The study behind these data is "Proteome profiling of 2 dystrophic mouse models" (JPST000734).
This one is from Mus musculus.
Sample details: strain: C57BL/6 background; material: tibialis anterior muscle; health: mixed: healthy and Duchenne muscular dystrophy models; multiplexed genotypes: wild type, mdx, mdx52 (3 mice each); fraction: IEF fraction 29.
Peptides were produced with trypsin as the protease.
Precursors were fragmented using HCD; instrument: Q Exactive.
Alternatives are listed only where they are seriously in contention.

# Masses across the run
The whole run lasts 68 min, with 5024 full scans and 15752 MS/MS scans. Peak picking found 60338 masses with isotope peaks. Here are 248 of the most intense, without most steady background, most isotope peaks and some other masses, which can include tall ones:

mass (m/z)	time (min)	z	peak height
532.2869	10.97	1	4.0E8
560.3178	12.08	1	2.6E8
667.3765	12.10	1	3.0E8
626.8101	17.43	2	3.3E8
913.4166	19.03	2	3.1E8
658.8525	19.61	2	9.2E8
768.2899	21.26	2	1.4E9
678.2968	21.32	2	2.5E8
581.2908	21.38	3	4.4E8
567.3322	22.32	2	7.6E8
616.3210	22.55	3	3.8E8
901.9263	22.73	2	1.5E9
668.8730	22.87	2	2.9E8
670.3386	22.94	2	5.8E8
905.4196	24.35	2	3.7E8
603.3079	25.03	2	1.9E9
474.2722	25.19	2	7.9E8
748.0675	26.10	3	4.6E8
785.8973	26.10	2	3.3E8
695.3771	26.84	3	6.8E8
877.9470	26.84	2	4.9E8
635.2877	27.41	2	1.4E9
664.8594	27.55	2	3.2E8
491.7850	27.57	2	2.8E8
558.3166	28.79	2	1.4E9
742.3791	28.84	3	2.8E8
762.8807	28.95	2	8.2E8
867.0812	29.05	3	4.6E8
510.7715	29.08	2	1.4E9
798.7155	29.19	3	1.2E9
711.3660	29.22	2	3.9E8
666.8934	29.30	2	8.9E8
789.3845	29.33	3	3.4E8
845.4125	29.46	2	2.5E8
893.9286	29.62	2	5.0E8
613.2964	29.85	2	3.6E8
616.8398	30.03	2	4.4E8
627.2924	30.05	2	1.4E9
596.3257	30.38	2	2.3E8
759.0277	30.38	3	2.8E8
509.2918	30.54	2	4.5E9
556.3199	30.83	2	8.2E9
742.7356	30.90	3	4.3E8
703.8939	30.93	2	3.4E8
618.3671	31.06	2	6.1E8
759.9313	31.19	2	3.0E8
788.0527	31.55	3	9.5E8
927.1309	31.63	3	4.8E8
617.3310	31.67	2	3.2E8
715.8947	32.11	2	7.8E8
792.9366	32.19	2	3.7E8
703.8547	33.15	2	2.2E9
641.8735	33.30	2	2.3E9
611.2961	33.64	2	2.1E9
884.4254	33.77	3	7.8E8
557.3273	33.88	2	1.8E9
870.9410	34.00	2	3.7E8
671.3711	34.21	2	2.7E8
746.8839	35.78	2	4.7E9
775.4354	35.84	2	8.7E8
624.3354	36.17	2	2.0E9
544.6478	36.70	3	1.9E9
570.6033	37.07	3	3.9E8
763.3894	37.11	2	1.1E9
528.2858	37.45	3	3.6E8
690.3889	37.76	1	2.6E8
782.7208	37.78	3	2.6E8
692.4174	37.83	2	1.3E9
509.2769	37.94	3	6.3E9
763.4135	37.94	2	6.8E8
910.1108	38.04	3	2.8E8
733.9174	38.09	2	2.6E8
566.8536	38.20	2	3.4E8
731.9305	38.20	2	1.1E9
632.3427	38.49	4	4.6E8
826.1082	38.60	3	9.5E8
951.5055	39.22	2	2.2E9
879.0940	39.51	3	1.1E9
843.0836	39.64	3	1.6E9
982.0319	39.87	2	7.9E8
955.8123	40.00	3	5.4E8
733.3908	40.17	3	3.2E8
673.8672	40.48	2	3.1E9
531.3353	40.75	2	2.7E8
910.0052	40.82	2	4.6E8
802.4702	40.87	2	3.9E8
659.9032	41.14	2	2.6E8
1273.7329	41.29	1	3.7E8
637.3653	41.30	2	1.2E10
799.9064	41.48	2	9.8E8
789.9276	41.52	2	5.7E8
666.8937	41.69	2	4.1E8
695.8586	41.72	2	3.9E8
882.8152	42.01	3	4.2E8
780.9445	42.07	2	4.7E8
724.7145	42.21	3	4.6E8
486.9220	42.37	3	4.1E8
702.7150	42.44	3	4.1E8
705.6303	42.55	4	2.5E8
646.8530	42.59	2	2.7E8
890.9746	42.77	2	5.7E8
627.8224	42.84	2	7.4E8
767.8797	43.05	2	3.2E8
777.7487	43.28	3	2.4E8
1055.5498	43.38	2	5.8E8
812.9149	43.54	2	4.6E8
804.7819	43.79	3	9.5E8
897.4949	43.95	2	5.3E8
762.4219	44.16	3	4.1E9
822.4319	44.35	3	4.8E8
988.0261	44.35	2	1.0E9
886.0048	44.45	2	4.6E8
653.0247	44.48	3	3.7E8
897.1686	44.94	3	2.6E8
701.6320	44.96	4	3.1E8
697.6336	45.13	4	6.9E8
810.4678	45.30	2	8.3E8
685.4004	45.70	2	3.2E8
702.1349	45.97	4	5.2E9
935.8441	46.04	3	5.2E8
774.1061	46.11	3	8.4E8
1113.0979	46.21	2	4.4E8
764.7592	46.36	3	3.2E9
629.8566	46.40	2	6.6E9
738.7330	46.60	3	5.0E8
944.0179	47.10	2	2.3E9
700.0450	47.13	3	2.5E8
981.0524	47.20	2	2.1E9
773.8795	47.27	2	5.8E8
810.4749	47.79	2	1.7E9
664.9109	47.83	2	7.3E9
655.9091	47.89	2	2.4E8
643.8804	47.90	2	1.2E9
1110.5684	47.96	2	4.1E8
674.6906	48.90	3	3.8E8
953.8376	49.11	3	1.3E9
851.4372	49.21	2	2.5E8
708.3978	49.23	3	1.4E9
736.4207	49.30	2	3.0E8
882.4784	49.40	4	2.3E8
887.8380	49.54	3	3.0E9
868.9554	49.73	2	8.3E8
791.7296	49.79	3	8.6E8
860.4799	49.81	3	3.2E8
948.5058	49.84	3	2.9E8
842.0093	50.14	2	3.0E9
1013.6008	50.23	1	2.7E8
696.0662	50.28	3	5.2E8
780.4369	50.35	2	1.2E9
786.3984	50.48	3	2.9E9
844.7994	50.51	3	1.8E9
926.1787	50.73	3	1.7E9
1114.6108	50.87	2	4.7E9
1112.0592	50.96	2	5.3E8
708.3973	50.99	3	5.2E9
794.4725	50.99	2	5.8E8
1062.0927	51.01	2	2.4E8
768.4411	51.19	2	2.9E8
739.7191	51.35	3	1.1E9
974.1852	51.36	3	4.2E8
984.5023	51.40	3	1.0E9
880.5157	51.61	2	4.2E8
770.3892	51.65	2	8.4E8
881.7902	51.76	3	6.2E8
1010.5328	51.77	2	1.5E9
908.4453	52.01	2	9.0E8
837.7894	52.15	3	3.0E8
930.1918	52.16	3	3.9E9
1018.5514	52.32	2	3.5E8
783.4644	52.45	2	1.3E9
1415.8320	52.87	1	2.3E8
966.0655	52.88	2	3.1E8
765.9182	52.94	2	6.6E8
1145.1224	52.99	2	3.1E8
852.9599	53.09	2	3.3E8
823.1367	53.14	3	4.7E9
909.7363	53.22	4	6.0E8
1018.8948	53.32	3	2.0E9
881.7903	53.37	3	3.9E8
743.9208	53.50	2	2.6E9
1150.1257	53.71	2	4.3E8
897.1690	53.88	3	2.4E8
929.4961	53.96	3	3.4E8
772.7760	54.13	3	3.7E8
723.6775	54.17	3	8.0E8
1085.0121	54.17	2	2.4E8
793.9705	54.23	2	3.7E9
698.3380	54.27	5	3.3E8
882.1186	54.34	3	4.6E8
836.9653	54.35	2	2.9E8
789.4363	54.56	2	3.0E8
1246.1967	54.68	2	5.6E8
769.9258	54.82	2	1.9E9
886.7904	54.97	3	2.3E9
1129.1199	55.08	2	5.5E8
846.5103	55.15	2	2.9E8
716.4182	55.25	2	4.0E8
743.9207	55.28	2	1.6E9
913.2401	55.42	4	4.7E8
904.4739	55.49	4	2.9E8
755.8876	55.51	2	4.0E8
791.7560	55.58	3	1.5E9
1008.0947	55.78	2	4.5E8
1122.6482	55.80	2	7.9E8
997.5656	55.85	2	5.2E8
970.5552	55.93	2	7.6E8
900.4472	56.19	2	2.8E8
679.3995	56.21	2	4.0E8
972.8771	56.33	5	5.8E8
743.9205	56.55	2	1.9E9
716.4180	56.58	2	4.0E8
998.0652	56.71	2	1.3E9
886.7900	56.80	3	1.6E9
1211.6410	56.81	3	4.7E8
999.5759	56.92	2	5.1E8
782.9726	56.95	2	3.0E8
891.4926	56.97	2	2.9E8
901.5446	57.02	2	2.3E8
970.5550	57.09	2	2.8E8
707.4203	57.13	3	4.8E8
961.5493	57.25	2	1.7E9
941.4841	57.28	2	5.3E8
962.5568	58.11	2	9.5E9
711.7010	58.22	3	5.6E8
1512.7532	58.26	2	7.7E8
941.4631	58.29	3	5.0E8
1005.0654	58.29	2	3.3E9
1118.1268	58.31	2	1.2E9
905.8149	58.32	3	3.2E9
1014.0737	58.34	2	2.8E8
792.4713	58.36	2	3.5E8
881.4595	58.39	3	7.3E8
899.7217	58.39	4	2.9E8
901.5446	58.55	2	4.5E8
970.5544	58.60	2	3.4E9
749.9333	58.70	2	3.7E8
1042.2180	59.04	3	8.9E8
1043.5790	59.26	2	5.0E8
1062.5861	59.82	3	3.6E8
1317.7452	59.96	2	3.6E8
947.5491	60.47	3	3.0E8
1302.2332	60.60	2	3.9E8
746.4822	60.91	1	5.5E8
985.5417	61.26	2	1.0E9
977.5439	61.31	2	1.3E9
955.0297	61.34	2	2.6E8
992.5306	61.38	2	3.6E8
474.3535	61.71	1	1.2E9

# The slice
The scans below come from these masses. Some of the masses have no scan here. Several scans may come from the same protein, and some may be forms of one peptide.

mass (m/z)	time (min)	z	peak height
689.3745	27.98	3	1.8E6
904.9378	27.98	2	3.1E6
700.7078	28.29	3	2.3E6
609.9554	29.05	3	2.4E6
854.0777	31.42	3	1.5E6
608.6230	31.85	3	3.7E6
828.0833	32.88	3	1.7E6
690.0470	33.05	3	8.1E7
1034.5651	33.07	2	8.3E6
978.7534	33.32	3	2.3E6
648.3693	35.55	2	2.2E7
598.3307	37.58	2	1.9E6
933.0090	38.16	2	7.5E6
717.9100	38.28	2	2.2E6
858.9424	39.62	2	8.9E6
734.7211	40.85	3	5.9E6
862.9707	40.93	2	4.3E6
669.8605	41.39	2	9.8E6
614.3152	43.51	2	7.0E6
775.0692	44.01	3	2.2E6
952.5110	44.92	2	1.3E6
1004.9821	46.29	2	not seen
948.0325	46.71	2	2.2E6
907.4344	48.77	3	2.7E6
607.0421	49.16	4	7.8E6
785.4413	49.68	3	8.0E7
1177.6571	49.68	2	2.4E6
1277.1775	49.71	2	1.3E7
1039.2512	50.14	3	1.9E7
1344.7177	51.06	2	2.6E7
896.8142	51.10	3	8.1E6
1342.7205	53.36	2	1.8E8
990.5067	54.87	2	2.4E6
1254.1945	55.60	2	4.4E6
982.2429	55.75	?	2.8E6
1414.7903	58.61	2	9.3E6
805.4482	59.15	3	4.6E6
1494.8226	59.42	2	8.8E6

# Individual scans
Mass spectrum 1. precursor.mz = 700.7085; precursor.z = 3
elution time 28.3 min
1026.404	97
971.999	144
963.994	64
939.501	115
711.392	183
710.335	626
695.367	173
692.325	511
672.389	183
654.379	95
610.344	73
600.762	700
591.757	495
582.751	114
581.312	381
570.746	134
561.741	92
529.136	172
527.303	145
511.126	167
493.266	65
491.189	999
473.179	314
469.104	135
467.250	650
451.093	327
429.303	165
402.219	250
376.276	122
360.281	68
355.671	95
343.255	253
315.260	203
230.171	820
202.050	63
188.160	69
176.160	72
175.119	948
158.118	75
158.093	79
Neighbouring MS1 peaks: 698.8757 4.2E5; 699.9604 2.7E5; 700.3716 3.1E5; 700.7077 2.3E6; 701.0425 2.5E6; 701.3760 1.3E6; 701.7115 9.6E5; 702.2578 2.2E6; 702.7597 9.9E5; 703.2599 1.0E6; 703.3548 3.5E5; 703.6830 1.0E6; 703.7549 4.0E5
Marked peaks: 376.276 y1+, 610.344 y3+, 711.392 y4+, 939.501 y6+, 402.219 b2+, 581.312 b7++, 695.367 b9++, 230.171 tag ion
Possible identities:
- (tmt)-GDASK(tmt)EDIDTAM(diox)K(tmt), 0.40
- another sequence or form, 0.60

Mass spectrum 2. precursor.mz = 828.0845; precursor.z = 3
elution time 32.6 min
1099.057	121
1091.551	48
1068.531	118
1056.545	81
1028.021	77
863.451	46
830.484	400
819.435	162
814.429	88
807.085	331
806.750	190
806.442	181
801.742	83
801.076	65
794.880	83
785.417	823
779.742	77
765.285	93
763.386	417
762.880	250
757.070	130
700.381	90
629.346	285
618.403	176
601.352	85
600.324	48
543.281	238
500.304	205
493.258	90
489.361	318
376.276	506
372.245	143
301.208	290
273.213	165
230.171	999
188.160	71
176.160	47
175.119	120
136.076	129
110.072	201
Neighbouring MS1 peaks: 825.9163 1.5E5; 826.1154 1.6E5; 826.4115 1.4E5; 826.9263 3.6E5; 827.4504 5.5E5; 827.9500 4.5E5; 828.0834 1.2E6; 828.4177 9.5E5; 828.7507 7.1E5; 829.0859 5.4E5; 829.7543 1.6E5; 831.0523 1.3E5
Marked peaks: 376.276 y1+, 489.361 y2+, 618.403 y3+, 301.208 b1+, 372.245 b2+, 500.304 b3+, 629.346 b4+, 700.381 b5+, 814.429 b6+, 543.281 b8++, 794.880 b12++, 830.484 y5-CH4SO+, 1068.531 b8-NH3+, 273.213 a1+, 601.352 a4+, 806.750 precursor-CH4SO+++, 230.171 tag ion, 807.085 precursor-CH4SO+++ isotope
Possible identities:
- (tmt)-AAQEANRDLM(ox)QDM(ox)EELK(tmt), 0.99

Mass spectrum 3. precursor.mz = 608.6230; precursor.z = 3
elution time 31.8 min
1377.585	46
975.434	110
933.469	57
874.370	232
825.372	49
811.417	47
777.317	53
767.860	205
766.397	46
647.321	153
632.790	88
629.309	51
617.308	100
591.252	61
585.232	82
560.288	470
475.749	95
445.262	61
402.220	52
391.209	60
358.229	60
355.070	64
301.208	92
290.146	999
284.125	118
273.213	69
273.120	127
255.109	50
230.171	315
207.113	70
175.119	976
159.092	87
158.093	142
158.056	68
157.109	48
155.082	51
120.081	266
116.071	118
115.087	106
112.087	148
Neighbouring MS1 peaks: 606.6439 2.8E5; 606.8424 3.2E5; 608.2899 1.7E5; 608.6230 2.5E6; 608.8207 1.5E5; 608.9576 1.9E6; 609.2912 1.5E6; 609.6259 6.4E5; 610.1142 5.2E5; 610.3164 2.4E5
Marked peaks: 175.119 y1+, 290.146 y2+, 591.252 y4+, 777.317 y6+, 874.370 y7+, 632.790 y10++, 301.208 b1+, 358.229 b2+, 445.262 b3+, 560.288 b4+, 647.321 b5+, 475.749 b7++, 617.308 b10++, 767.860 b12++, 825.372 b13++, 157.109 y1-H2O+, 158.093 y1-NH3+, 273.120 y2-NH3+, 629.309 b5-H2O+, 933.469 b7-NH3+, 273.213 a1+, 155.082 int. PG, 284.125 int. PGE, 391.209 int. SFR, 585.232 int. PGEWD, 112.087 immonium R-NH3, 120.081 immonium F, 159.092 immonium W, 230.171 tag ion
Possible identities:
- (tmt)-AGSDSFRPGEWDDR, 0.99

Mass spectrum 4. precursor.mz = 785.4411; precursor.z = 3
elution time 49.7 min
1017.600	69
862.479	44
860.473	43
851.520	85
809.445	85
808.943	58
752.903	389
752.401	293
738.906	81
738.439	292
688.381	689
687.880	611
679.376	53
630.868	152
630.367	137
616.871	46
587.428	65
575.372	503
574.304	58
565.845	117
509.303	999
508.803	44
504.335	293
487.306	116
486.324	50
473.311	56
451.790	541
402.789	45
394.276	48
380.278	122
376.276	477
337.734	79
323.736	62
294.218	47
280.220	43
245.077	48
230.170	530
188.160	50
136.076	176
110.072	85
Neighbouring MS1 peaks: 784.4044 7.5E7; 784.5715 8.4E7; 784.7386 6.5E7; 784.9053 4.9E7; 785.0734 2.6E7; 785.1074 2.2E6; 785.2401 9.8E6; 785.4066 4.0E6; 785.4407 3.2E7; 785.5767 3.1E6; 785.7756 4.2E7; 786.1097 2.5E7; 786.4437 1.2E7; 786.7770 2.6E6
Marked peaks: 376.276 y1+, 504.335 y2+, 575.372 y3+, 738.439 y4+, 851.520 y5+, 587.428 b1+, 294.218 b1++, 337.734 b2++, 394.276 b3++, 451.790 b4++, 1017.600 b5+, 509.303 b5++, 565.845 b6++, 630.367 b7++, 687.880 b8++, 752.401 b9++, 808.943 b10++, 486.324 y2-H2O+, 487.306 y2-NH3+, 245.077 int. ED, 136.076 immonium Y, 230.170 tag ion, 630.868 b7++ isotope, 688.381 b8++ isotope, 752.903 b9++ isotope, 809.445 b10++ isotope
Possible identities:
- (tmt)-K(tmt)SIDDLEDELYAQK(tmt), 0.99

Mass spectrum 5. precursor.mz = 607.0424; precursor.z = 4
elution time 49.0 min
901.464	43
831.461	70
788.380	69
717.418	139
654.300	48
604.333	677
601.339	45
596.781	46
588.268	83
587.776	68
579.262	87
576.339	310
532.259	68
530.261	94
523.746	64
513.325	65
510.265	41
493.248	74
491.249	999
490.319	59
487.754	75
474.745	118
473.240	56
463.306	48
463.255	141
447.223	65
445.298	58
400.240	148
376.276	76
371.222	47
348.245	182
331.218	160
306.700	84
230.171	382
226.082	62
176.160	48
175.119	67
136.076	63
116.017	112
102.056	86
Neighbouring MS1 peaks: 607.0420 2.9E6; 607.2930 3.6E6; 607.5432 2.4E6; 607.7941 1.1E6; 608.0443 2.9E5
Marked peaks: 490.319 y2+, 596.781 y7++, 654.300 y8++, 331.218 b1+, 491.249 b2+, 604.333 b3+, 717.418 b4+, 831.461 b5+, 587.776 y7-H2O++, 588.268 y7-NH3++, 473.240 b2-H2O+, 463.255 a2+, 576.339 a3+, 102.056 immonium E, 136.076 immonium Y, 230.171 tag ion
Possible identities:
- (tmt)-TC(cam)LLNETGDEPFQYK(tmt)N, carrying a calcium ion in place of two protons (+37.947 Da) at an undetermined site, 0.90

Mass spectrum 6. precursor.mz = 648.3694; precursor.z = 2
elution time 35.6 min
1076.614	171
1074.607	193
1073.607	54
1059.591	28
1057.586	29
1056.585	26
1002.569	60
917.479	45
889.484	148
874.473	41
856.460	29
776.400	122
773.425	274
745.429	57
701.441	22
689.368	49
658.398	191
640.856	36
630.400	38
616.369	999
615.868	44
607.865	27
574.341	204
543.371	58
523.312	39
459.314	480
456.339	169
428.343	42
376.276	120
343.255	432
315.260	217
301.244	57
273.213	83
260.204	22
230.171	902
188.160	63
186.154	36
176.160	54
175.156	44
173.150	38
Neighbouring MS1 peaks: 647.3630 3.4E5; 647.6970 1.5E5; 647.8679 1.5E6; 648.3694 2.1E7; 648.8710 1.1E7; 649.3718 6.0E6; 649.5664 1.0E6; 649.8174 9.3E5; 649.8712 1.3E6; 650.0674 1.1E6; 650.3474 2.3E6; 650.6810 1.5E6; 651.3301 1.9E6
Marked peaks: 376.276 y1+, 523.312 y2+, 343.255 b1+, 456.339 b2+, 543.371 b3+, 658.398 b4+, 773.425 b5+, 459.314 y2-CH4SO+, 574.341 y3-CH4SO+, 689.368 y4-CH4SO+, 776.400 y5-CH4SO+, 889.484 y6-CH4SO+, 856.460 b6-CH4SO+, 315.260 a1+, 428.343 a2+, 630.400 a4+, 745.429 a5+, 616.369 precursor-CH4SO++, 230.171 tag ion
Possible identities:
- (tmt)-LLSDDM(ox)K(tmt), 0.99

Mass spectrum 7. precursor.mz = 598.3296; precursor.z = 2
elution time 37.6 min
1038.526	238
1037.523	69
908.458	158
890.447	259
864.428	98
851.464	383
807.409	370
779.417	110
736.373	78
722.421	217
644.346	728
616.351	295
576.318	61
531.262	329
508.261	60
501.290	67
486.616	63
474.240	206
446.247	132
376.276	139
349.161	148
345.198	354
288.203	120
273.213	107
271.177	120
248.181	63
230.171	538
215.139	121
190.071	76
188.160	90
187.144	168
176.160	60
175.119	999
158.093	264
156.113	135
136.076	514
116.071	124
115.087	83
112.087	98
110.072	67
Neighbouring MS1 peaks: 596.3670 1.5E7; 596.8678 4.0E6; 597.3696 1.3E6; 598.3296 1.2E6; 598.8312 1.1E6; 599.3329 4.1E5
Marked peaks: 175.119 y1+, 288.203 y2+, 722.421 y6+, 851.464 y7+, 345.198 b1+, 474.240 b2+, 531.262 b3+, 644.346 b4+, 807.409 b5+, 908.458 b6+, 158.093 y1-NH3+, 271.177 y2-NH3+, 890.447 b6-H2O+, 446.247 a2+, 616.351 a4+, 779.417 a5+, 187.144 int. TL-CO, 215.139 int. TL, 112.087 immonium R-NH3, 136.076 immonium Y, 230.171 tag ion
Possible identities:
- (tmt)-DEGLYTLR, 0.50
- (tmt)-DEGLYTIR, 0.50
These differ only by I and L, which have the same mass.

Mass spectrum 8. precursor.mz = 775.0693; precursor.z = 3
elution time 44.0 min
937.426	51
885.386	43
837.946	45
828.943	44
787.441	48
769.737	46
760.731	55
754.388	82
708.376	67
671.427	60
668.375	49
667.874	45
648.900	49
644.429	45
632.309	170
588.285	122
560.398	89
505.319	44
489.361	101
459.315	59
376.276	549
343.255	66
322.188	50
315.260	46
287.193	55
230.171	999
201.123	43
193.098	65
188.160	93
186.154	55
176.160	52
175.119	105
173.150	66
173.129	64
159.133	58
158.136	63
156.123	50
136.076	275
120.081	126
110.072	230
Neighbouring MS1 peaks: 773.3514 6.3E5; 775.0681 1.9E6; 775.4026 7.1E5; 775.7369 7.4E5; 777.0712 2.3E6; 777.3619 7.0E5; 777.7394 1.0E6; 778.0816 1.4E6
Marked peaks: 376.276 y1+, 489.361 y2+, 560.398 y3+, 667.874 y7++, 287.193 b1+, 632.309 b4+, 837.946 y10-NH3++, 136.076 immonium Y, 230.171 tag ion, 668.375 y7++ isotope
Possible identities:
- (tmt)-GTEDELDK(tmt)YSEALK(tmt) with a calcium ion in place of two protons (+37.947 Da); the site is not settled, 0.40
- another sequence or form, 0.60

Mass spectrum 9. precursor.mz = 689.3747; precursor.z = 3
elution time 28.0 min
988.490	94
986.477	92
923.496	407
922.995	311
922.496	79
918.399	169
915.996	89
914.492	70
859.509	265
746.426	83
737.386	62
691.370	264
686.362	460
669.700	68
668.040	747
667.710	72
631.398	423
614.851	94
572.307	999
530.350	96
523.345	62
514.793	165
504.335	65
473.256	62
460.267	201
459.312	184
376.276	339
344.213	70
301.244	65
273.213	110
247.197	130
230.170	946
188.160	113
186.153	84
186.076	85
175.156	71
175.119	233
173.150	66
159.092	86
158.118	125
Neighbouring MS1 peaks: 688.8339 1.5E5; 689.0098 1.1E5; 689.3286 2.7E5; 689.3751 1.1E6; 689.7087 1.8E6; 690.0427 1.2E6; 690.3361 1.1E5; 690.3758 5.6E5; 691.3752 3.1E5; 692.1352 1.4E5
Marked peaks: 376.276 y1+, 473.256 b3+, 514.793 b6++, 572.307 b7++, 686.362 b9++, 459.312 y2-CH4SO+, 530.350 y3-CH4SO+, 631.398 y4-CH4SO+, 746.426 y5-CH4SO+, 859.509 y6-CH4SO+, 668.040 precursor-CH4SO+++, 230.170 tag ion
Possible identities:
- (tmt)-GDAS(-h2o)K(tmt)EDIDTAM(ox)K(tmt), 0.20
- (tmt)-GDASK(tmt)E(-h2o)DIDTAM(ox)K(tmt), 0.10
- another sequence or form, 0.70
The peaks do not settle the modification site.

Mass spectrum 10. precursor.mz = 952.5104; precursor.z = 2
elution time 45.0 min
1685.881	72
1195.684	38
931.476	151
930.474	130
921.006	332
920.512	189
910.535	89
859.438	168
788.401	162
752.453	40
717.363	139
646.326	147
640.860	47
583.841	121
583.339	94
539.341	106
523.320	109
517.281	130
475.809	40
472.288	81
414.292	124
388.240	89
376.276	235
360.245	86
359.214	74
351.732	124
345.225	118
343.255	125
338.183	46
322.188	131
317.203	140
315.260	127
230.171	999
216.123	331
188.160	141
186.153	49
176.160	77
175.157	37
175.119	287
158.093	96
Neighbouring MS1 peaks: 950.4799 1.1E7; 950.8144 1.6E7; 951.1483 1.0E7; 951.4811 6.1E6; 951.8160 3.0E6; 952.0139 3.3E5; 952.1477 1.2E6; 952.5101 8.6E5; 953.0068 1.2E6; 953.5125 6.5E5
Marked peaks: 175.119 y1+, 317.203 b1+, 388.240 b2+, 517.281 b3+, 646.326 b4+, 717.363 b5+, 788.401 b6+, 859.438 b7+, 930.474 b8+, 158.093 y1-NH3+, 472.288 y4-CH4SO+, 910.535 y8-CH4SO+, 360.245 a2+, 920.512 precursor-CH4SO++, 230.171 tag ion, 921.006 precursor-CH4SO++ isotope, 931.476 b8+ isotope
Possible identities:
- (tmt)-SAEEAAAAPLVETM(ox)LR, 0.90

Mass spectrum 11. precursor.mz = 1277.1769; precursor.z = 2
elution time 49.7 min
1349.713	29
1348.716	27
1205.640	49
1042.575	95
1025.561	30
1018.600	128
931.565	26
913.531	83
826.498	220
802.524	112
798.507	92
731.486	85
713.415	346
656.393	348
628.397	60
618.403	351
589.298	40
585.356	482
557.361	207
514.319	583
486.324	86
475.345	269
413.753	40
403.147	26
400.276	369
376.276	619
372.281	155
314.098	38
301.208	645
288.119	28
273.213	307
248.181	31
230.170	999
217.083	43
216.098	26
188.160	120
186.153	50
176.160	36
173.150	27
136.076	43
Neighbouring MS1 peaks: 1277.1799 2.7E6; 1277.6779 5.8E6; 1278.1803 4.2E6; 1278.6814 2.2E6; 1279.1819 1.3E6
Marked peaks: 376.276 y1+, 475.345 y2+, 618.403 y3+, 731.486 y4+, 802.524 y5+, 931.565 y6+, 1018.600 y7+, 1348.716 y10+, 301.208 b1+, 400.276 b2+, 514.319 b3+, 585.356 b4+, 656.393 b5+, 713.415 b6+, 826.498 b7+, 913.531 b8+, 1042.575 b9+, 1205.640 b10+, 273.213 a1+, 372.281 a2+, 486.324 a3+, 557.361 a4+, 628.397 a5+, 798.507 a7+, 216.098 int. SQ, 217.083 int. SE, 288.119 int. SEA, 403.147 int. DSEA, 136.076 immonium Y, 230.170 tag ion, 1349.713 y10+ isotope
Possible identities:
- (tmt)-AVNAAGLSEYSQDSEAIE(me)VK(tmt), 0.90

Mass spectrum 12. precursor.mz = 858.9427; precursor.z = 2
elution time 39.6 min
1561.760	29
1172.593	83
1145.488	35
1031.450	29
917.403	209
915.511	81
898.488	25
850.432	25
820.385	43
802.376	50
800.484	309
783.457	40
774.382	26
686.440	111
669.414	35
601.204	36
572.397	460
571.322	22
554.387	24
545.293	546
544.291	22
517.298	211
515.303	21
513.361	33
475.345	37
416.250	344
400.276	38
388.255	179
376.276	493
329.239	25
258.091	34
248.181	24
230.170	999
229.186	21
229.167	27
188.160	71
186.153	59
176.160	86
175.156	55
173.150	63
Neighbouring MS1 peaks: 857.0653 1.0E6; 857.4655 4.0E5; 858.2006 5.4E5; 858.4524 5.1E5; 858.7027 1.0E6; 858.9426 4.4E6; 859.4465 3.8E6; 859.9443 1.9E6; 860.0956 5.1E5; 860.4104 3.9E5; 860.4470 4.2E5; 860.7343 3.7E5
Marked peaks: 376.276 y1+, 475.345 y2+, 572.397 y3+, 686.440 y4+, 800.484 y5+, 915.511 y6+, 1172.593 y8+, 416.250 b1+, 545.293 b2+, 802.376 b4+, 917.403 b5+, 1031.450 b6+, 1145.488 b7+, 554.387 y3-H2O+, 669.414 y4-NH3+, 783.457 y5-NH3+, 898.488 y6-NH3+, 388.255 a1+, 517.298 a2+, 774.382 a4+, 850.432 precursor-NH3++, 258.091 int. PC(cam), 601.204 int. PC(cam)N(deam)NN, 230.170 tag ion
Possible identities:
- (tmt)-WEPC(cam)N(deam)NNPVK(tmt), 0.99

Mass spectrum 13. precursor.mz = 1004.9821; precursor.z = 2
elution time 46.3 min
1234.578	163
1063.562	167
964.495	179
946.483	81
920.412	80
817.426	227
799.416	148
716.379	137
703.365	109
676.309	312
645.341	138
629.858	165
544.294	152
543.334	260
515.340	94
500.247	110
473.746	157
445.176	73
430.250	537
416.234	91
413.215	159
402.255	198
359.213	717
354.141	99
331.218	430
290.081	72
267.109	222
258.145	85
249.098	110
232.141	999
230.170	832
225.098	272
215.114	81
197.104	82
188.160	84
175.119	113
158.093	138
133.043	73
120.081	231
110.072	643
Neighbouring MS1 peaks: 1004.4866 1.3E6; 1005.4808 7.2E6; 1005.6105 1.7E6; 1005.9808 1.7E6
Marked peaks: 175.119 y1+, 232.141 y2+, 676.309 y6+, 359.213 b1+, 430.250 b2+, 543.334 b3+, 703.365 b4+, 920.412 b6+, 1234.578 b9+, 158.093 y1-NH3+, 215.114 y2-NH3+, 331.218 a1+, 402.255 a2+, 515.340 a3+, 445.176 int. PTMD, 133.043 immonium C(cam), 230.170 tag ion
Possible identities:
- (tmt)-EALC(cam)GC(cam)SLNVPTMDGR, 0.99

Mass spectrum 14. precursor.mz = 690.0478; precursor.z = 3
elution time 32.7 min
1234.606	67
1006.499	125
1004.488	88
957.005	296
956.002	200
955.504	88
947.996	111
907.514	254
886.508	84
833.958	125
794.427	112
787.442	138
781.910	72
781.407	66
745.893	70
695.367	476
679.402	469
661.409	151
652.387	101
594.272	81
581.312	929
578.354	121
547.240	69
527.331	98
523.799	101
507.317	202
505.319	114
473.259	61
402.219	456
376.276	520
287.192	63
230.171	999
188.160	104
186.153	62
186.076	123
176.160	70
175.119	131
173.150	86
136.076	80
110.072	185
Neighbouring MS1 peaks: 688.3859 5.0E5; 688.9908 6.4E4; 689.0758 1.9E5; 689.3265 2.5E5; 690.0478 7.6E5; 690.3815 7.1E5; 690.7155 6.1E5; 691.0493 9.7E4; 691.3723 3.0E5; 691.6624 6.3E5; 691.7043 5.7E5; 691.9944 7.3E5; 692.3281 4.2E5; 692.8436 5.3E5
Marked peaks: 376.276 y1+, 507.317 y2+, 578.354 y3+, 679.402 y4+, 794.427 y5+, 907.514 y6+, 833.958 y11++, 287.192 b1+, 402.219 b2+, 473.259 b3+, 523.799 b6++, 581.312 b7++, 695.367 b9++, 745.893 b10++, 781.407 b11++, 230.171 tag ion, 781.910 b11++ isotope
Possible identities:
- (tmt)-GDASK(tmt)EDIDTAMK(tmt), 0.99

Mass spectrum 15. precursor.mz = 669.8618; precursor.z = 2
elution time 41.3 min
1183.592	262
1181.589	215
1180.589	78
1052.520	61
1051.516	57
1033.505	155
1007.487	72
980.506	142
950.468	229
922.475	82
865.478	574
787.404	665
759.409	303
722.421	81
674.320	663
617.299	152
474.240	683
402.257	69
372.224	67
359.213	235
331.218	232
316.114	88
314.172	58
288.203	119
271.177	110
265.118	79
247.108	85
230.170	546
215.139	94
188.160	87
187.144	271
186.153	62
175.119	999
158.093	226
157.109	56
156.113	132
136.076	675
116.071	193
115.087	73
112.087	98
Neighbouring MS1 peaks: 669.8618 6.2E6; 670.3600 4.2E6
Marked peaks: 175.119 y1+, 288.203 y2+, 722.421 y6+, 865.478 y7+, 980.506 y8+, 359.213 b1+, 474.240 b2+, 617.299 b3+, 674.320 b4+, 787.404 b5+, 950.468 b6+, 1051.516 b7+, 157.109 y1-H2O+, 158.093 y1-NH3+, 271.177 y2-NH3+, 372.224 y3-NH3+, 1033.505 b7-H2O+, 331.218 a1+, 759.409 a5+, 922.475 a6+, 187.144 int. TI-CO, 215.139 int. TI, 247.108 int. YT-H2O, 265.118 int. YT, 314.172 int. E(me)GL, 316.114 int. DE(me)G, 112.087 immonium R-NH3, 136.076 immonium Y, 230.170 tag ion, 1052.520 b7+ isotope
Possible identities:
- (tmt)-EDE(me)GLYTIR, 0.90

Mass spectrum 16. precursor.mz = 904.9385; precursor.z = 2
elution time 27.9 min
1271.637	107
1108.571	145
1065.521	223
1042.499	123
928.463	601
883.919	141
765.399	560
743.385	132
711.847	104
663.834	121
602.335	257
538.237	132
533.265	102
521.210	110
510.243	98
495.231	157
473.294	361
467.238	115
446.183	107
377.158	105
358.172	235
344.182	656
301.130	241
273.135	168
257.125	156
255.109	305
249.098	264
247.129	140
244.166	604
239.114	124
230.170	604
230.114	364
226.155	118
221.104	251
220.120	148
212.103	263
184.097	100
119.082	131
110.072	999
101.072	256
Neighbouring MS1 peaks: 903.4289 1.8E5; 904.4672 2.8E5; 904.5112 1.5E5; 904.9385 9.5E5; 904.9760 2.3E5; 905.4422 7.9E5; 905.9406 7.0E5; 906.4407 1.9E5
Marked peaks: nothing assigned
Possible identities: no confident match

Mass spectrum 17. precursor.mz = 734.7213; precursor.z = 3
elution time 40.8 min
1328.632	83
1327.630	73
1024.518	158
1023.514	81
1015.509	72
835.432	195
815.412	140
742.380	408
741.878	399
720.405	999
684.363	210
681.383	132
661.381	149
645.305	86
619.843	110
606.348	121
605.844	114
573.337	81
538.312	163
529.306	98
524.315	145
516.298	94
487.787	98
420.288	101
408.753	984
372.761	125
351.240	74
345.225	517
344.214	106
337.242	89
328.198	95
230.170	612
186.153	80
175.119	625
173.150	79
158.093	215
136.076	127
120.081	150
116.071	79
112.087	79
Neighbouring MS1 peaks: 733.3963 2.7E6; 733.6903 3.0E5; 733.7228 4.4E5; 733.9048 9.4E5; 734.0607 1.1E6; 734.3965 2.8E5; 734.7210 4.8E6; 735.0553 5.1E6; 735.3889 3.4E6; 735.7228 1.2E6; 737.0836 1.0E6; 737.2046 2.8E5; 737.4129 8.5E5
Marked peaks: 175.119 y1+, 345.225 y3+, 573.337 y5+, 720.405 y6+, 835.432 y7+, 344.214 b1+, 351.240 b2++, 408.753 b3++, 487.787 b5++, 538.312 b6++, 619.843 b7++, 684.363 b8++, 741.878 b9++, 815.412 b10++, 158.093 y1-NH3+, 328.198 y3-NH3+, 529.306 b6-H2O++, 112.087 immonium R-NH3, 120.081 immonium F, 136.076 immonium Y, 230.170 tag ion, 742.380 b9++ isotope
Possible identities:
- (tmt)-NK(tmt)DTGTYEDFVEGLR, 0.99

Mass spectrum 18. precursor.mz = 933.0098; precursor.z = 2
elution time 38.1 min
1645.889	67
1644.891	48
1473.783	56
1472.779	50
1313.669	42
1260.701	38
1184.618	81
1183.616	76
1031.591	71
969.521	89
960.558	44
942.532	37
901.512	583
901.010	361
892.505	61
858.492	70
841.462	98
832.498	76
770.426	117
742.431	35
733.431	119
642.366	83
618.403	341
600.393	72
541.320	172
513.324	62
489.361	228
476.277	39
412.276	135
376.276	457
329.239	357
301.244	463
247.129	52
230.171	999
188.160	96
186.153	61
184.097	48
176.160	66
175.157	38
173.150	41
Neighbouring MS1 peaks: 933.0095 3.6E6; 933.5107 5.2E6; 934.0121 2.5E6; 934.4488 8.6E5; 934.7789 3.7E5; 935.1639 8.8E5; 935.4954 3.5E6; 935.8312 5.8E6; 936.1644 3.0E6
Marked peaks: 376.276 y1+, 489.361 y2+, 618.403 y3+, 733.431 y4+, 832.498 y5+, 960.558 y6+, 1031.591 y7+, 1260.701 y9+, 329.239 b1+, 476.277 b2+, 600.393 y3-H2O+, 1472.779 y11-CH4SO+, 412.276 b2-CH4SO+, 541.320 b3-CH4SO+, 642.366 b4-CH4SO+, 770.426 b5-CH4SO+, 841.462 b6-CH4SO+, 969.521 b7-CH4SO+, 1183.616 b9-CH4SO+, 301.244 a1+, 901.010 precursor-CH4SO++, 230.171 tag ion, 901.512 precursor-CH4SO++ isotope, 1184.618 b9-CH4SO+ isotope, 1473.783 y11-CH4SO+ isotope
Possible identities:
- (tmt)-VM(ox)ETQAQVDELK(tmt), 0.99

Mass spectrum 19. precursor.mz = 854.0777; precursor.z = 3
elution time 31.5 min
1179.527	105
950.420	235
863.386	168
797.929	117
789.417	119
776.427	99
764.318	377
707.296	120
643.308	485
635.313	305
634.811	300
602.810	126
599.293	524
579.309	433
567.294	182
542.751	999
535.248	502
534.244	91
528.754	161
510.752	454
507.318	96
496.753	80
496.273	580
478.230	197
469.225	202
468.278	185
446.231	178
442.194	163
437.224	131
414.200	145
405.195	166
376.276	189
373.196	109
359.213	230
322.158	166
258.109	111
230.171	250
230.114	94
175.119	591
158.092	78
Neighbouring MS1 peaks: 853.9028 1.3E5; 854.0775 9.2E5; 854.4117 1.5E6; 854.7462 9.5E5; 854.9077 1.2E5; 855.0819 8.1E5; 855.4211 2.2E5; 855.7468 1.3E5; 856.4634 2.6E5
Marked peaks: 175.119 y1+, 535.248 y5+, 707.296 y7+, 764.318 y8+, 863.386 y9+, 950.420 y10+, 1179.527 y12+, 359.213 b1+, 496.273 b2+, 643.308 b3+, 322.158 b3++, 414.200 b5++, 478.230 b6++, 542.751 b7++, 599.293 b8++, 634.811 b9++, 158.092 y1-NH3+, 579.309 b3-CH4SO+, 405.195 b5-H2O++, 469.225 b6-H2O++, 468.278 a2+, 230.114 int. TQ, 258.109 int. QE, 442.194 int. PSQE, 230.171 tag ion, 635.313 b9++ isotope
Possible identities:
- (tmt)-EHM(ox)PSQELALTQSVGGDSSADR, 0.99

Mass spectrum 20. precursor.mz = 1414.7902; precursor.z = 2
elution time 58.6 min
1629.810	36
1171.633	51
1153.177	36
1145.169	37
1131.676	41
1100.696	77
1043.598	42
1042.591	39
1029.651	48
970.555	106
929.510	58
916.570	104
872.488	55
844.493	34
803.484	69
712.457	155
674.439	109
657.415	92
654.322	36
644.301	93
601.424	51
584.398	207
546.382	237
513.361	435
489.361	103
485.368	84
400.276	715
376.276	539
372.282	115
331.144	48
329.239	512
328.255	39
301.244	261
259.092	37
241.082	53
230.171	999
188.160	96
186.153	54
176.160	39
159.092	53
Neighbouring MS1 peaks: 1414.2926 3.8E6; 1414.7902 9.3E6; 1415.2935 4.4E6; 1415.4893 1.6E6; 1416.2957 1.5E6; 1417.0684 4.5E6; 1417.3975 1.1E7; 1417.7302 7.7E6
Marked peaks: 376.276 y1+, 489.361 y2+, 546.382 y3+, 674.439 y4+, 803.484 y5+, 916.570 y6+, 1029.651 y7+, 1100.696 y8+, 329.239 b1+, 400.276 b2+, 513.361 b3+, 584.398 b4+, 712.457 b5+, 872.488 b6+, 929.510 b7+, 1042.591 b8+, 1171.633 b9+, 657.415 y4-NH3+, 301.244 a1+, 372.282 a2+, 485.368 a3+, 844.493 a6+, 241.082 int. EE-H2O, 259.092 int. EE, 331.144 int. C(cam)GL, 230.171 tag ion, 1043.598 b8+ isotope
Possible identities:
- (tmt)-VALAQC(cam)GLEEEAQVALLEQGIK(tmt) via the M+1 peak, 0.98

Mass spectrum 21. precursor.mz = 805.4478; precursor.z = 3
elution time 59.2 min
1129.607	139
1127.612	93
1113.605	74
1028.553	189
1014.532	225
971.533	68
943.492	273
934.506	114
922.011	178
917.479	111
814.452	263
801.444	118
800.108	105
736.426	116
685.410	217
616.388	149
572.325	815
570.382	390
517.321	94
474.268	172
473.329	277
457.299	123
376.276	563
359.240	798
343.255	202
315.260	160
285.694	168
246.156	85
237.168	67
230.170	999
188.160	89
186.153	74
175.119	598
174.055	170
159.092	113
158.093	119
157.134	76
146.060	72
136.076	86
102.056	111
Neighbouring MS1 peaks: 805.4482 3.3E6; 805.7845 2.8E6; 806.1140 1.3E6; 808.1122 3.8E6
Marked peaks: 175.119 y1+, 246.156 y2+, 359.240 y3+, 474.268 y4+, 736.426 y11++, 922.011 y14++, 343.255 b1+, 457.299 b2+, 572.325 b3+, 685.410 b4+, 814.452 b5+, 943.492 b6+, 1014.532 b7+, 1127.612 b8+, 1028.553 b14++, 158.093 y1-NH3+, 315.260 a1+, 102.056 immonium E, 230.170 tag ion
Possible identities:
- (tmt)-LNDLEEALQQAK(tmt)EDLAR, 0.99

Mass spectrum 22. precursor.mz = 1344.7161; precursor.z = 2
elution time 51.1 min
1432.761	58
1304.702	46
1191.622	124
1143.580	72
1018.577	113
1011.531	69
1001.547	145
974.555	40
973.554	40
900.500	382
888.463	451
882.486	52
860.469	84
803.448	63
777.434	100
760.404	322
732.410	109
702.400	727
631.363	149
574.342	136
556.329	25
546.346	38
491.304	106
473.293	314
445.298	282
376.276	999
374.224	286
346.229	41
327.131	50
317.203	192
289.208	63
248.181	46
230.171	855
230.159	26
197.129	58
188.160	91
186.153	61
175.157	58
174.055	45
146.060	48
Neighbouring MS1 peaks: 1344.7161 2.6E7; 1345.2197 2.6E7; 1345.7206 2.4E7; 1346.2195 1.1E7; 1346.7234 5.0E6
Marked peaks: 376.276 y1+, 491.304 y2+, 702.400 y4+, 803.448 y5+, 900.500 y6+, 1143.580 y8+, 317.203 b1+, 374.224 b2+, 473.293 b3+, 574.342 b4+, 631.363 b5+, 760.404 b6+, 888.463 b7+, 1001.547 b8+, 1191.622 b9+, 1304.702 b10+, 1432.761 b11+, 882.486 y6-H2O+, 1011.531 y7-H2O+, 556.329 b4-H2O+, 289.208 a1+, 346.229 a2+, 445.298 a3+, 546.346 a4+, 732.410 a6+, 860.469 a7+, 973.554 a8+, 327.131 int. PND, 230.171 tag ion, 974.555 a8+ isotope
Possible identities:
- (tmt)-SGVTGEQIW(kyn)LQINEPTPNDK(tmt), 0.90

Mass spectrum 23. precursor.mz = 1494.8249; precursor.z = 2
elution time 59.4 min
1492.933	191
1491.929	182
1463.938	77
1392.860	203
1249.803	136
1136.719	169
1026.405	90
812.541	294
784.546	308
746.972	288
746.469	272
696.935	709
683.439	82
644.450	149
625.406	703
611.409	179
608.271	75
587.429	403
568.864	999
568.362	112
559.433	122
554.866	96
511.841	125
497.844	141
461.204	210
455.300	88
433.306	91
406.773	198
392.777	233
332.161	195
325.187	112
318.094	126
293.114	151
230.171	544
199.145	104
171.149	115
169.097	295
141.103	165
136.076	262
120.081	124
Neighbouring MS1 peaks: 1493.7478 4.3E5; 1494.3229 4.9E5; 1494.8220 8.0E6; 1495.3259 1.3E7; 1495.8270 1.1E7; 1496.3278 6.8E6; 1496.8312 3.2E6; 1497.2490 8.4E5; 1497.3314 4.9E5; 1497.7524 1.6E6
Marked peaks: 587.429 b1+, 644.450 b2+, 812.541 b4+, 1136.719 b7+, 1249.803 b8+, 1392.860 b9+, 1491.929 b10+, 559.433 a1+, 784.546 a4+, 1463.938 a10+, 318.094 int. SDD, 325.187 int. PLN, 332.161 int. PAY, 461.204 int. PAYE, 608.271 int. PAYEF, 120.081 immonium F, 136.076 immonium Y, 230.171 tag ion, 1492.933 b10+ isotope
Possible identities:
- (tmt)-K(tmt)GPAPLNLE(me)VPAYEFTSDDVVVVG, 0.40
- another sequence or form, 0.60

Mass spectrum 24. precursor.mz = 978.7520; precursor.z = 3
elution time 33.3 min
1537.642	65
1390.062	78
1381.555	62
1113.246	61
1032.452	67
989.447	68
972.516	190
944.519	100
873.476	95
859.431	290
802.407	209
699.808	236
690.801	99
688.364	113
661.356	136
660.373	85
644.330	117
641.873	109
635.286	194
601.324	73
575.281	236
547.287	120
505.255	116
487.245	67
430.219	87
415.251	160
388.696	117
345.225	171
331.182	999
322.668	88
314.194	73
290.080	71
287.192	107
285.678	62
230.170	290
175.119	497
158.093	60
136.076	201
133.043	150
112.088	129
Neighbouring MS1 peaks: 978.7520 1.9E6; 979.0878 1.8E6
Marked peaks: 175.119 y1+, 661.356 y5+, 331.182 y5++, 388.696 y6++, 635.286 y11++, 699.808 y12++, 287.192 b1+, 415.251 b2+, 575.281 b3+, 688.364 b4+, 802.407 b5+, 859.431 b6+, 972.516 b7+, 158.093 y1-NH3+, 314.194 y2-NH3+, 644.330 y5-NH3+, 322.668 y5-NH3++, 1032.452 y9-NH3+, 690.801 y12-H2O++, 547.287 a3+, 660.373 a4+, 944.519 a7+, 290.080 int. C(cam)E, 487.245 int. C(cam)GIR, 112.088 immonium R-NH3, 133.043 immonium C(cam), 136.076 immonium Y, 230.170 tag ion
Possible identities:
- (tmt)-GQC(cam)LNGLC(cam)EC(cam)DEGYSGEDC(cam)GIRR, 0.99

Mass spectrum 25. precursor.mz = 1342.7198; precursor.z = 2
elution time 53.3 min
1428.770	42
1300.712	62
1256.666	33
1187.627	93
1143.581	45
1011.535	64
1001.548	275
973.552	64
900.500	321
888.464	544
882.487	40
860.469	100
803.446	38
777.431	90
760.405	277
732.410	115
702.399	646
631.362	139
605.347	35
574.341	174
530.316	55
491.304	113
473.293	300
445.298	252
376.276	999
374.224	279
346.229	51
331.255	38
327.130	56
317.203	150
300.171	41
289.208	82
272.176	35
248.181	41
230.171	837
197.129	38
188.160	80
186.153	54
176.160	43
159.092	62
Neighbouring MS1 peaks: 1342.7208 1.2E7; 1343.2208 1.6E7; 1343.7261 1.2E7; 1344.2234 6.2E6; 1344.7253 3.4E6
Against scan 22, this peptide measures about 3.99 Da lighter. The peaks in common include that scan's b7+, b8+, y1+, y2+, y4+, y5+, y6+ and y8+. Shifted by that mass: scan 22's b9+ to 1187.627, b10+ to 1300.712, b11+ to 1428.770.
Marked peaks: 376.276 y1+, 491.304 y2+, 605.347 y3+, 702.399 y4+, 803.446 y5+, 900.500 y6+, 1143.581 y8+, 1256.666 y9+, 317.203 b1+, 374.224 b2+, 473.293 b3+, 574.341 b4+, 631.362 b5+, 760.405 b6+, 888.464 b7+, 1001.548 b8+, 1187.627 b9+, 1300.712 b10+, 1428.770 b11+, 882.487 y6-H2O+, 1011.535 y7-H2O+, 289.208 a1+, 346.229 a2+, 445.298 a3+, 732.410 a6+, 860.469 a7+, 973.552 a8+, 272.176 int. IW-CO, 300.171 int. IW, 327.130 int. PND, 159.092 immonium W, 230.171 tag ion
Possible identities:
- (tmt)-SGVTGEQIWLQINEPTPNDK(tmt), 0.99

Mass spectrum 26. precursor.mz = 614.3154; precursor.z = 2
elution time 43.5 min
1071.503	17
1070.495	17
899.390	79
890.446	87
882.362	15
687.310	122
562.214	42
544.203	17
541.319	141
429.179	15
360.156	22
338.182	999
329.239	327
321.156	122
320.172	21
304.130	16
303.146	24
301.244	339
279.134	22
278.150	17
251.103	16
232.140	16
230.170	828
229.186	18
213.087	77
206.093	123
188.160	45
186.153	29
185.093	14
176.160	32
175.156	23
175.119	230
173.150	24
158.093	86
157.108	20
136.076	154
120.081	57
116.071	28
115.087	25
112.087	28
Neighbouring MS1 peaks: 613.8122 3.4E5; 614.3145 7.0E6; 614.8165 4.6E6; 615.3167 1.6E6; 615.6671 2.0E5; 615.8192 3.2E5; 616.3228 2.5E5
Marked peaks: 175.119 y1+, 338.182 y2+, 687.310 y5+, 899.390 y7+, 329.239 b1+, 541.319 b3+, 890.446 b6+, 157.108 y1-H2O+, 158.093 y1-NH3+, 320.172 y2-H2O+, 321.156 y2-NH3+, 882.362 y7-NH3+, 301.244 a1+, 185.093 int. PD-CO, 213.087 int. PD, 360.156 int. PDF, 562.214 int. PDFSD, 112.087 immonium R-NH3, 120.081 immonium F, 136.076 immonium Y, 230.170 tag ion
Possible identities:
- (tmt)-VPDFSDYR, 0.95

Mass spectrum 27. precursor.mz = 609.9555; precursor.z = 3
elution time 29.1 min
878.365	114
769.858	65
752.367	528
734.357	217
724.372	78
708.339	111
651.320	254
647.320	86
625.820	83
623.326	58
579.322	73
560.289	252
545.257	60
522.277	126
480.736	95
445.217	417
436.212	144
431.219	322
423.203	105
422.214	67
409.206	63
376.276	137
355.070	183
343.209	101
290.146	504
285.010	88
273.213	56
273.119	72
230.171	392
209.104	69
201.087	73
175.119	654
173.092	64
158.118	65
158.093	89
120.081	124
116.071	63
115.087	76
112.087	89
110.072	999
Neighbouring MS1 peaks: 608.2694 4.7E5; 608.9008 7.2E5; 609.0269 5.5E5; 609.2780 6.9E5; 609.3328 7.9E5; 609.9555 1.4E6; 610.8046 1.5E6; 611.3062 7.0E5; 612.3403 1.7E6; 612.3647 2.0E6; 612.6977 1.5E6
Marked peaks: 175.119 y1+, 290.146 y2+, 878.365 y7+, 560.289 b4+, 647.320 b5+, 769.858 b12++, 158.093 y1-NH3+, 273.119 y2-NH3+, 273.213 a1+, 112.087 immonium R-NH3, 120.081 immonium F, 230.171 tag ion
Possible identities:
- (tmt)-AGSDSFRPGEW(kyn)DDR, 0.35
- another sequence or form, 0.65

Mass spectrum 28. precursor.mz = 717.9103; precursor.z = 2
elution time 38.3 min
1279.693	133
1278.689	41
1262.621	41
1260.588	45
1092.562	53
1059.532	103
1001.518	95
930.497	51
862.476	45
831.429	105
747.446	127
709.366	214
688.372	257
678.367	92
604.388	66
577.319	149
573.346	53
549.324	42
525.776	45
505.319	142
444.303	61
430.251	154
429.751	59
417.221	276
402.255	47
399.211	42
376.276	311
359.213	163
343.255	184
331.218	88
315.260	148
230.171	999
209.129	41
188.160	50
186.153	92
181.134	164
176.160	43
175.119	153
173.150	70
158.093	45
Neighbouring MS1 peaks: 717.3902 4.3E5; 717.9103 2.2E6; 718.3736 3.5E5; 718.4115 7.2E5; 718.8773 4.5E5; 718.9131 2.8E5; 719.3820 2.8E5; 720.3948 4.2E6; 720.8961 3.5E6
Marked peaks: 376.276 y1+, 505.319 y2+, 604.388 y3+, 747.446 y4+, 862.476 y5+, 1092.562 y7+, 343.255 b1+, 444.303 b2+, 573.346 b3+, 688.372 b4+, 831.429 b5+, 930.497 b6+, 315.260 a1+, 230.171 tag ion
Possible identities:
- (tmt)-LTEDE(me)VEK(tmt), 0.90

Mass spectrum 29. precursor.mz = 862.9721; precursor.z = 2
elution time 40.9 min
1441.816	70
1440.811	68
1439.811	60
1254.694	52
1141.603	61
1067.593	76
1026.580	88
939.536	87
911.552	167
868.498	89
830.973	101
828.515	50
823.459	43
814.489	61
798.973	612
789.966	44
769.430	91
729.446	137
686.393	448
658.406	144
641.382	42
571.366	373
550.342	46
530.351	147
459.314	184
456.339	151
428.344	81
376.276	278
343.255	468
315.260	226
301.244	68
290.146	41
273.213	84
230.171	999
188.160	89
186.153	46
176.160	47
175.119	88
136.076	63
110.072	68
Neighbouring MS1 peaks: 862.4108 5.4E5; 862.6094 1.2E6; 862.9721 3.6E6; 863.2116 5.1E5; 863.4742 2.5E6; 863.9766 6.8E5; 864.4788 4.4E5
Marked peaks: 376.276 y1+, 343.255 b1+, 456.339 b2+, 571.366 b3+, 686.393 b4+, 459.314 y2-CH4SO+, 530.351 y3-CH4SO+, 658.406 y4-CH4SO+, 729.446 y5-CH4SO+, 828.515 y6-CH4SO+, 769.430 b5-CH4SO+, 868.498 b6-CH4SO+, 939.536 b7-CH4SO+, 1067.593 b8-CH4SO+, 315.260 a1+, 428.344 a2+, 830.973 precursor-CH4SO++, 230.171 tag ion
Possible identities:
- (tmt)-LIDDM(ox)VAQAM(ox)K(tmt), 0.99

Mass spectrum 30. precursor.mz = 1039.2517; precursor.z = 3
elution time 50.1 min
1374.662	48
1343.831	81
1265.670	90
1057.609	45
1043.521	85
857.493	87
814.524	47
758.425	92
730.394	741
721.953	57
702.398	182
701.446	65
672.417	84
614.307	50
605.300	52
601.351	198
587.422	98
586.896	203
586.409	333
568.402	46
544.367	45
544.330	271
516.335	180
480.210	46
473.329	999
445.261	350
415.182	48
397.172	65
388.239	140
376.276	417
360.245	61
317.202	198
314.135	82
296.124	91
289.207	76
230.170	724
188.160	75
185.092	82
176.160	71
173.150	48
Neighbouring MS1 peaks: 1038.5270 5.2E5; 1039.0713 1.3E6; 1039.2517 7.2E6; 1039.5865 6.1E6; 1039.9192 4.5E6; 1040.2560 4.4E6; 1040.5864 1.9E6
Marked peaks: 376.276 y1+, 473.329 y2+, 586.409 y3+, 701.446 y4+, 814.524 y5+, 1343.831 y8+, 672.417 y8++, 721.953 y9++, 317.202 b1+, 388.239 b2+, 445.261 b3+, 544.330 b4+, 601.351 b5+, 730.394 b6+, 1043.521 b9+, 1374.662 b12+, 1265.670 b21++, 568.402 y3-H2O+, 289.207 a1+, 360.245 a2+, 516.335 a4+, 702.398 a6+, 185.092 int. PS, 296.124 int. EPS-H2O, 314.135 int. EPS, 415.182 int. PSET, 230.170 tag ion
Possible identities:
- (tmt)-SAGVGEPSETTEVTVVGDK(tmt)LDIPK(tmt), 0.99

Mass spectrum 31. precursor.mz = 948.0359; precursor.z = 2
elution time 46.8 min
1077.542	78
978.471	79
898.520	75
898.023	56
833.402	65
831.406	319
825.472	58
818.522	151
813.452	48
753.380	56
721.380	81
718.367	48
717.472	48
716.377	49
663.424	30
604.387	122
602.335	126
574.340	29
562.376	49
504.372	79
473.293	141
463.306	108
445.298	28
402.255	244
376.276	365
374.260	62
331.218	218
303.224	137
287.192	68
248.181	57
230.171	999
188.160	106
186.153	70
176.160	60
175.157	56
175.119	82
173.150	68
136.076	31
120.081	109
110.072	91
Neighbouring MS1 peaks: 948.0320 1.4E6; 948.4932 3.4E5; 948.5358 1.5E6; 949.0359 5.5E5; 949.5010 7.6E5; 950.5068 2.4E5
Marked peaks: 376.276 y1+, 604.387 y2+, 717.472 y3+, 818.522 y4+, 331.218 b1+, 402.255 b2+, 473.293 b3+, 602.335 b4+, 716.377 b5+, 831.406 b6+, 978.471 b7+, 1077.542 b8+, 303.224 a1+, 374.260 a2+, 445.298 a3+, 574.340 a4+, 120.081 immonium F, 230.171 tag ion
Possible identities:
- (tmt)-TAAENDFVTLK(succ)K(tmt), 0.90

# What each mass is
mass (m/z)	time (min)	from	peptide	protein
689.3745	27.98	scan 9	(tmt)-GDAS(-h2o)K(tmt)EDIDTAM(ox)K(tmt) (only a guess)	Hadh, if the peptide is right
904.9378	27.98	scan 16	unassigned	-
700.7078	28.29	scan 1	(tmt)-GDASK(tmt)EDIDTAM(diox)K(tmt) (only a guess)	Hadh, if the peptide is right
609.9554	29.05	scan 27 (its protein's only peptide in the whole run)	(tmt)-AGSDSFRPGEW(kyn)DDR (only a guess)	Tmbim1, if the peptide is right (rests on one peptide)
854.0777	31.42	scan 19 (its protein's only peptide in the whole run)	(tmt)-EHM(ox)PSQELALTQSVGGDSSADR	Mettl3 (rests on one peptide)
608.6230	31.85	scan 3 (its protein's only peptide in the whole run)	(tmt)-AGSDSFRPGEWDDR	Tmbim1 (rests on one peptide)
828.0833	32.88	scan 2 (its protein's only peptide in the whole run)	(tmt)-AAQEANRDLM(ox)QDM(ox)EELK(tmt)	Clip1 (rests on one peptide)
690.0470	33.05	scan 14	(tmt)-GDASK(tmt)EDIDTAMK(tmt)	Hadh
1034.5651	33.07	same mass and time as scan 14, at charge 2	(tmt)-GDASK(tmt)EDIDTAMK(tmt)	Hadh
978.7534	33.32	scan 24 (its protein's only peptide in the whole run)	(tmt)-GQC(cam)LNGLC(cam)EC(cam)DEGYSGEDC(cam)GIRR	Tnxb (rests on one peptide)
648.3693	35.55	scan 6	(tmt)-LLSDDM(ox)K(tmt)	Acsl6
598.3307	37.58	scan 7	(tmt)-DEGLYTLR (I or L uncertain)	Myom1
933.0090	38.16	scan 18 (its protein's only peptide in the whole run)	(tmt)-VM(ox)ETQAQVDELK(tmt)	Vamp7 (rests on one peptide)
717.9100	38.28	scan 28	(tmt)-LTEDE(me)VEK(tmt)	Myl3
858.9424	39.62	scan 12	(tmt)-WEPC(cam)N(deam)NNPVK(tmt)	Myom1
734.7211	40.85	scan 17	(tmt)-NK(tmt)DTGTYEDFVEGLR	Myl3
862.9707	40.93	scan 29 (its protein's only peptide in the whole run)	(tmt)-LIDDM(ox)VAQAM(ox)K(tmt)	Idh1 (rests on one peptide)
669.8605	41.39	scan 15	(tmt)-EDE(me)GLYTIR	Myom1
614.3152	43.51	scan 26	(tmt)-VPDFSDYR	Uqcrfs1
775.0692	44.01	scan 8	(tmt)-GTEDELDK(tmt)YSEALK(tmt) plus a calcium ion in place of two protons (+37.947 Da), site not determined (only a guess)	Tpm1 (or a close relative), if the peptide is right
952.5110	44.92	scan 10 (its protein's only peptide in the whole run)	(tmt)-SAEEAAAAPLVETM(ox)LR	Carns1 (rests on one peptide)
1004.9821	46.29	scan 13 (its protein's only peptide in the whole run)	(tmt)-EALC(cam)GC(cam)SLNVPTMDGR	Dnajb4 (rests on one peptide)
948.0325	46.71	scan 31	(tmt)-TAAENDFVTLK(succ)K(tmt)	KRT2 of Homo sapiens (or a close relative), a contaminant
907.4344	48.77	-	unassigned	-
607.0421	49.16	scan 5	(tmt)-TC(cam)LLNETGDEPFQYK(tmt)N + a calcium ion in place of two protons (+37.947 Da) (site open)	Glul
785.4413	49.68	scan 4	(tmt)-K(tmt)SIDDLEDELYAQK(tmt)	Tpm1
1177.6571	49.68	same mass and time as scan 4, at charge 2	(tmt)-K(tmt)SIDDLEDELYAQK(tmt)	Tpm1
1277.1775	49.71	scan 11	(tmt)-AVNAAGLSEYSQDSEAIE(me)VK(tmt)	Myom1
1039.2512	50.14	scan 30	(tmt)-SAGVGEPSETTEVTVVGDK(tmt)LDIPK(tmt)	Myom1
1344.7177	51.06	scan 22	(tmt)-SGVTGEQIW(kyn)LQINEPTPNDK(tmt)	Myom1
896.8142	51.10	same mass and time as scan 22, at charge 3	(tmt)-SGVTGEQIW(kyn)LQINEPTPNDK(tmt)	Myom1
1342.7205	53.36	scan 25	(tmt)-SGVTGEQIWLQINEPTPNDK(tmt)	Myom1
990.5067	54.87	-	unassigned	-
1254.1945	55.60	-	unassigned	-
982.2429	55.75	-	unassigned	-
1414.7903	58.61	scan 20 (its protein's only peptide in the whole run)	(tmt)-VALAQC(cam)GLEEEAQVALLEQGIK(tmt) via the M+1 peak	Carns1 (rests on one peptide)
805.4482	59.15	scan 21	(tmt)-LNDLEEALQQAK(tmt)EDLAR	KRT2 of Homo sapiens (or a close relative), a contaminant
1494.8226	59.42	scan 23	(tmt)-K(tmt)GPAPLNLE(me)VPAYEFTSDDVVVVG (only a guess)	Uqcrfs1, if the peptide is right

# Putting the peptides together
- Scans 7, 11, 12, 15, 22, 25 and 30: 6 peptides of Myomesin-1 (Myom1, Q62234). These scans cover residues 455-463, 697-720, 763-772, 793-812 and 1489-1508 of its 1667 residues.
- Scans 10 and 20: 2 peptides of Carnosine synthase 1 (Carns1, Q6ZPS2). These scans cover residues 272-293 and 369-384 of its 827 residues.
- Scans 17 and 28: 2 peptides of Myosin light chain 3 (Myl3, P09542). These scans cover residues 133-147 and 173-180 of its 204 residues.
- Scans 21 and 31: 2 peptides of Keratin, type II cytoskeletal 2 epidermal (KRT2, P35908, Homo sapiens), a common contaminant. These scans cover residues 276-287 and 442-458 of its 639 residues.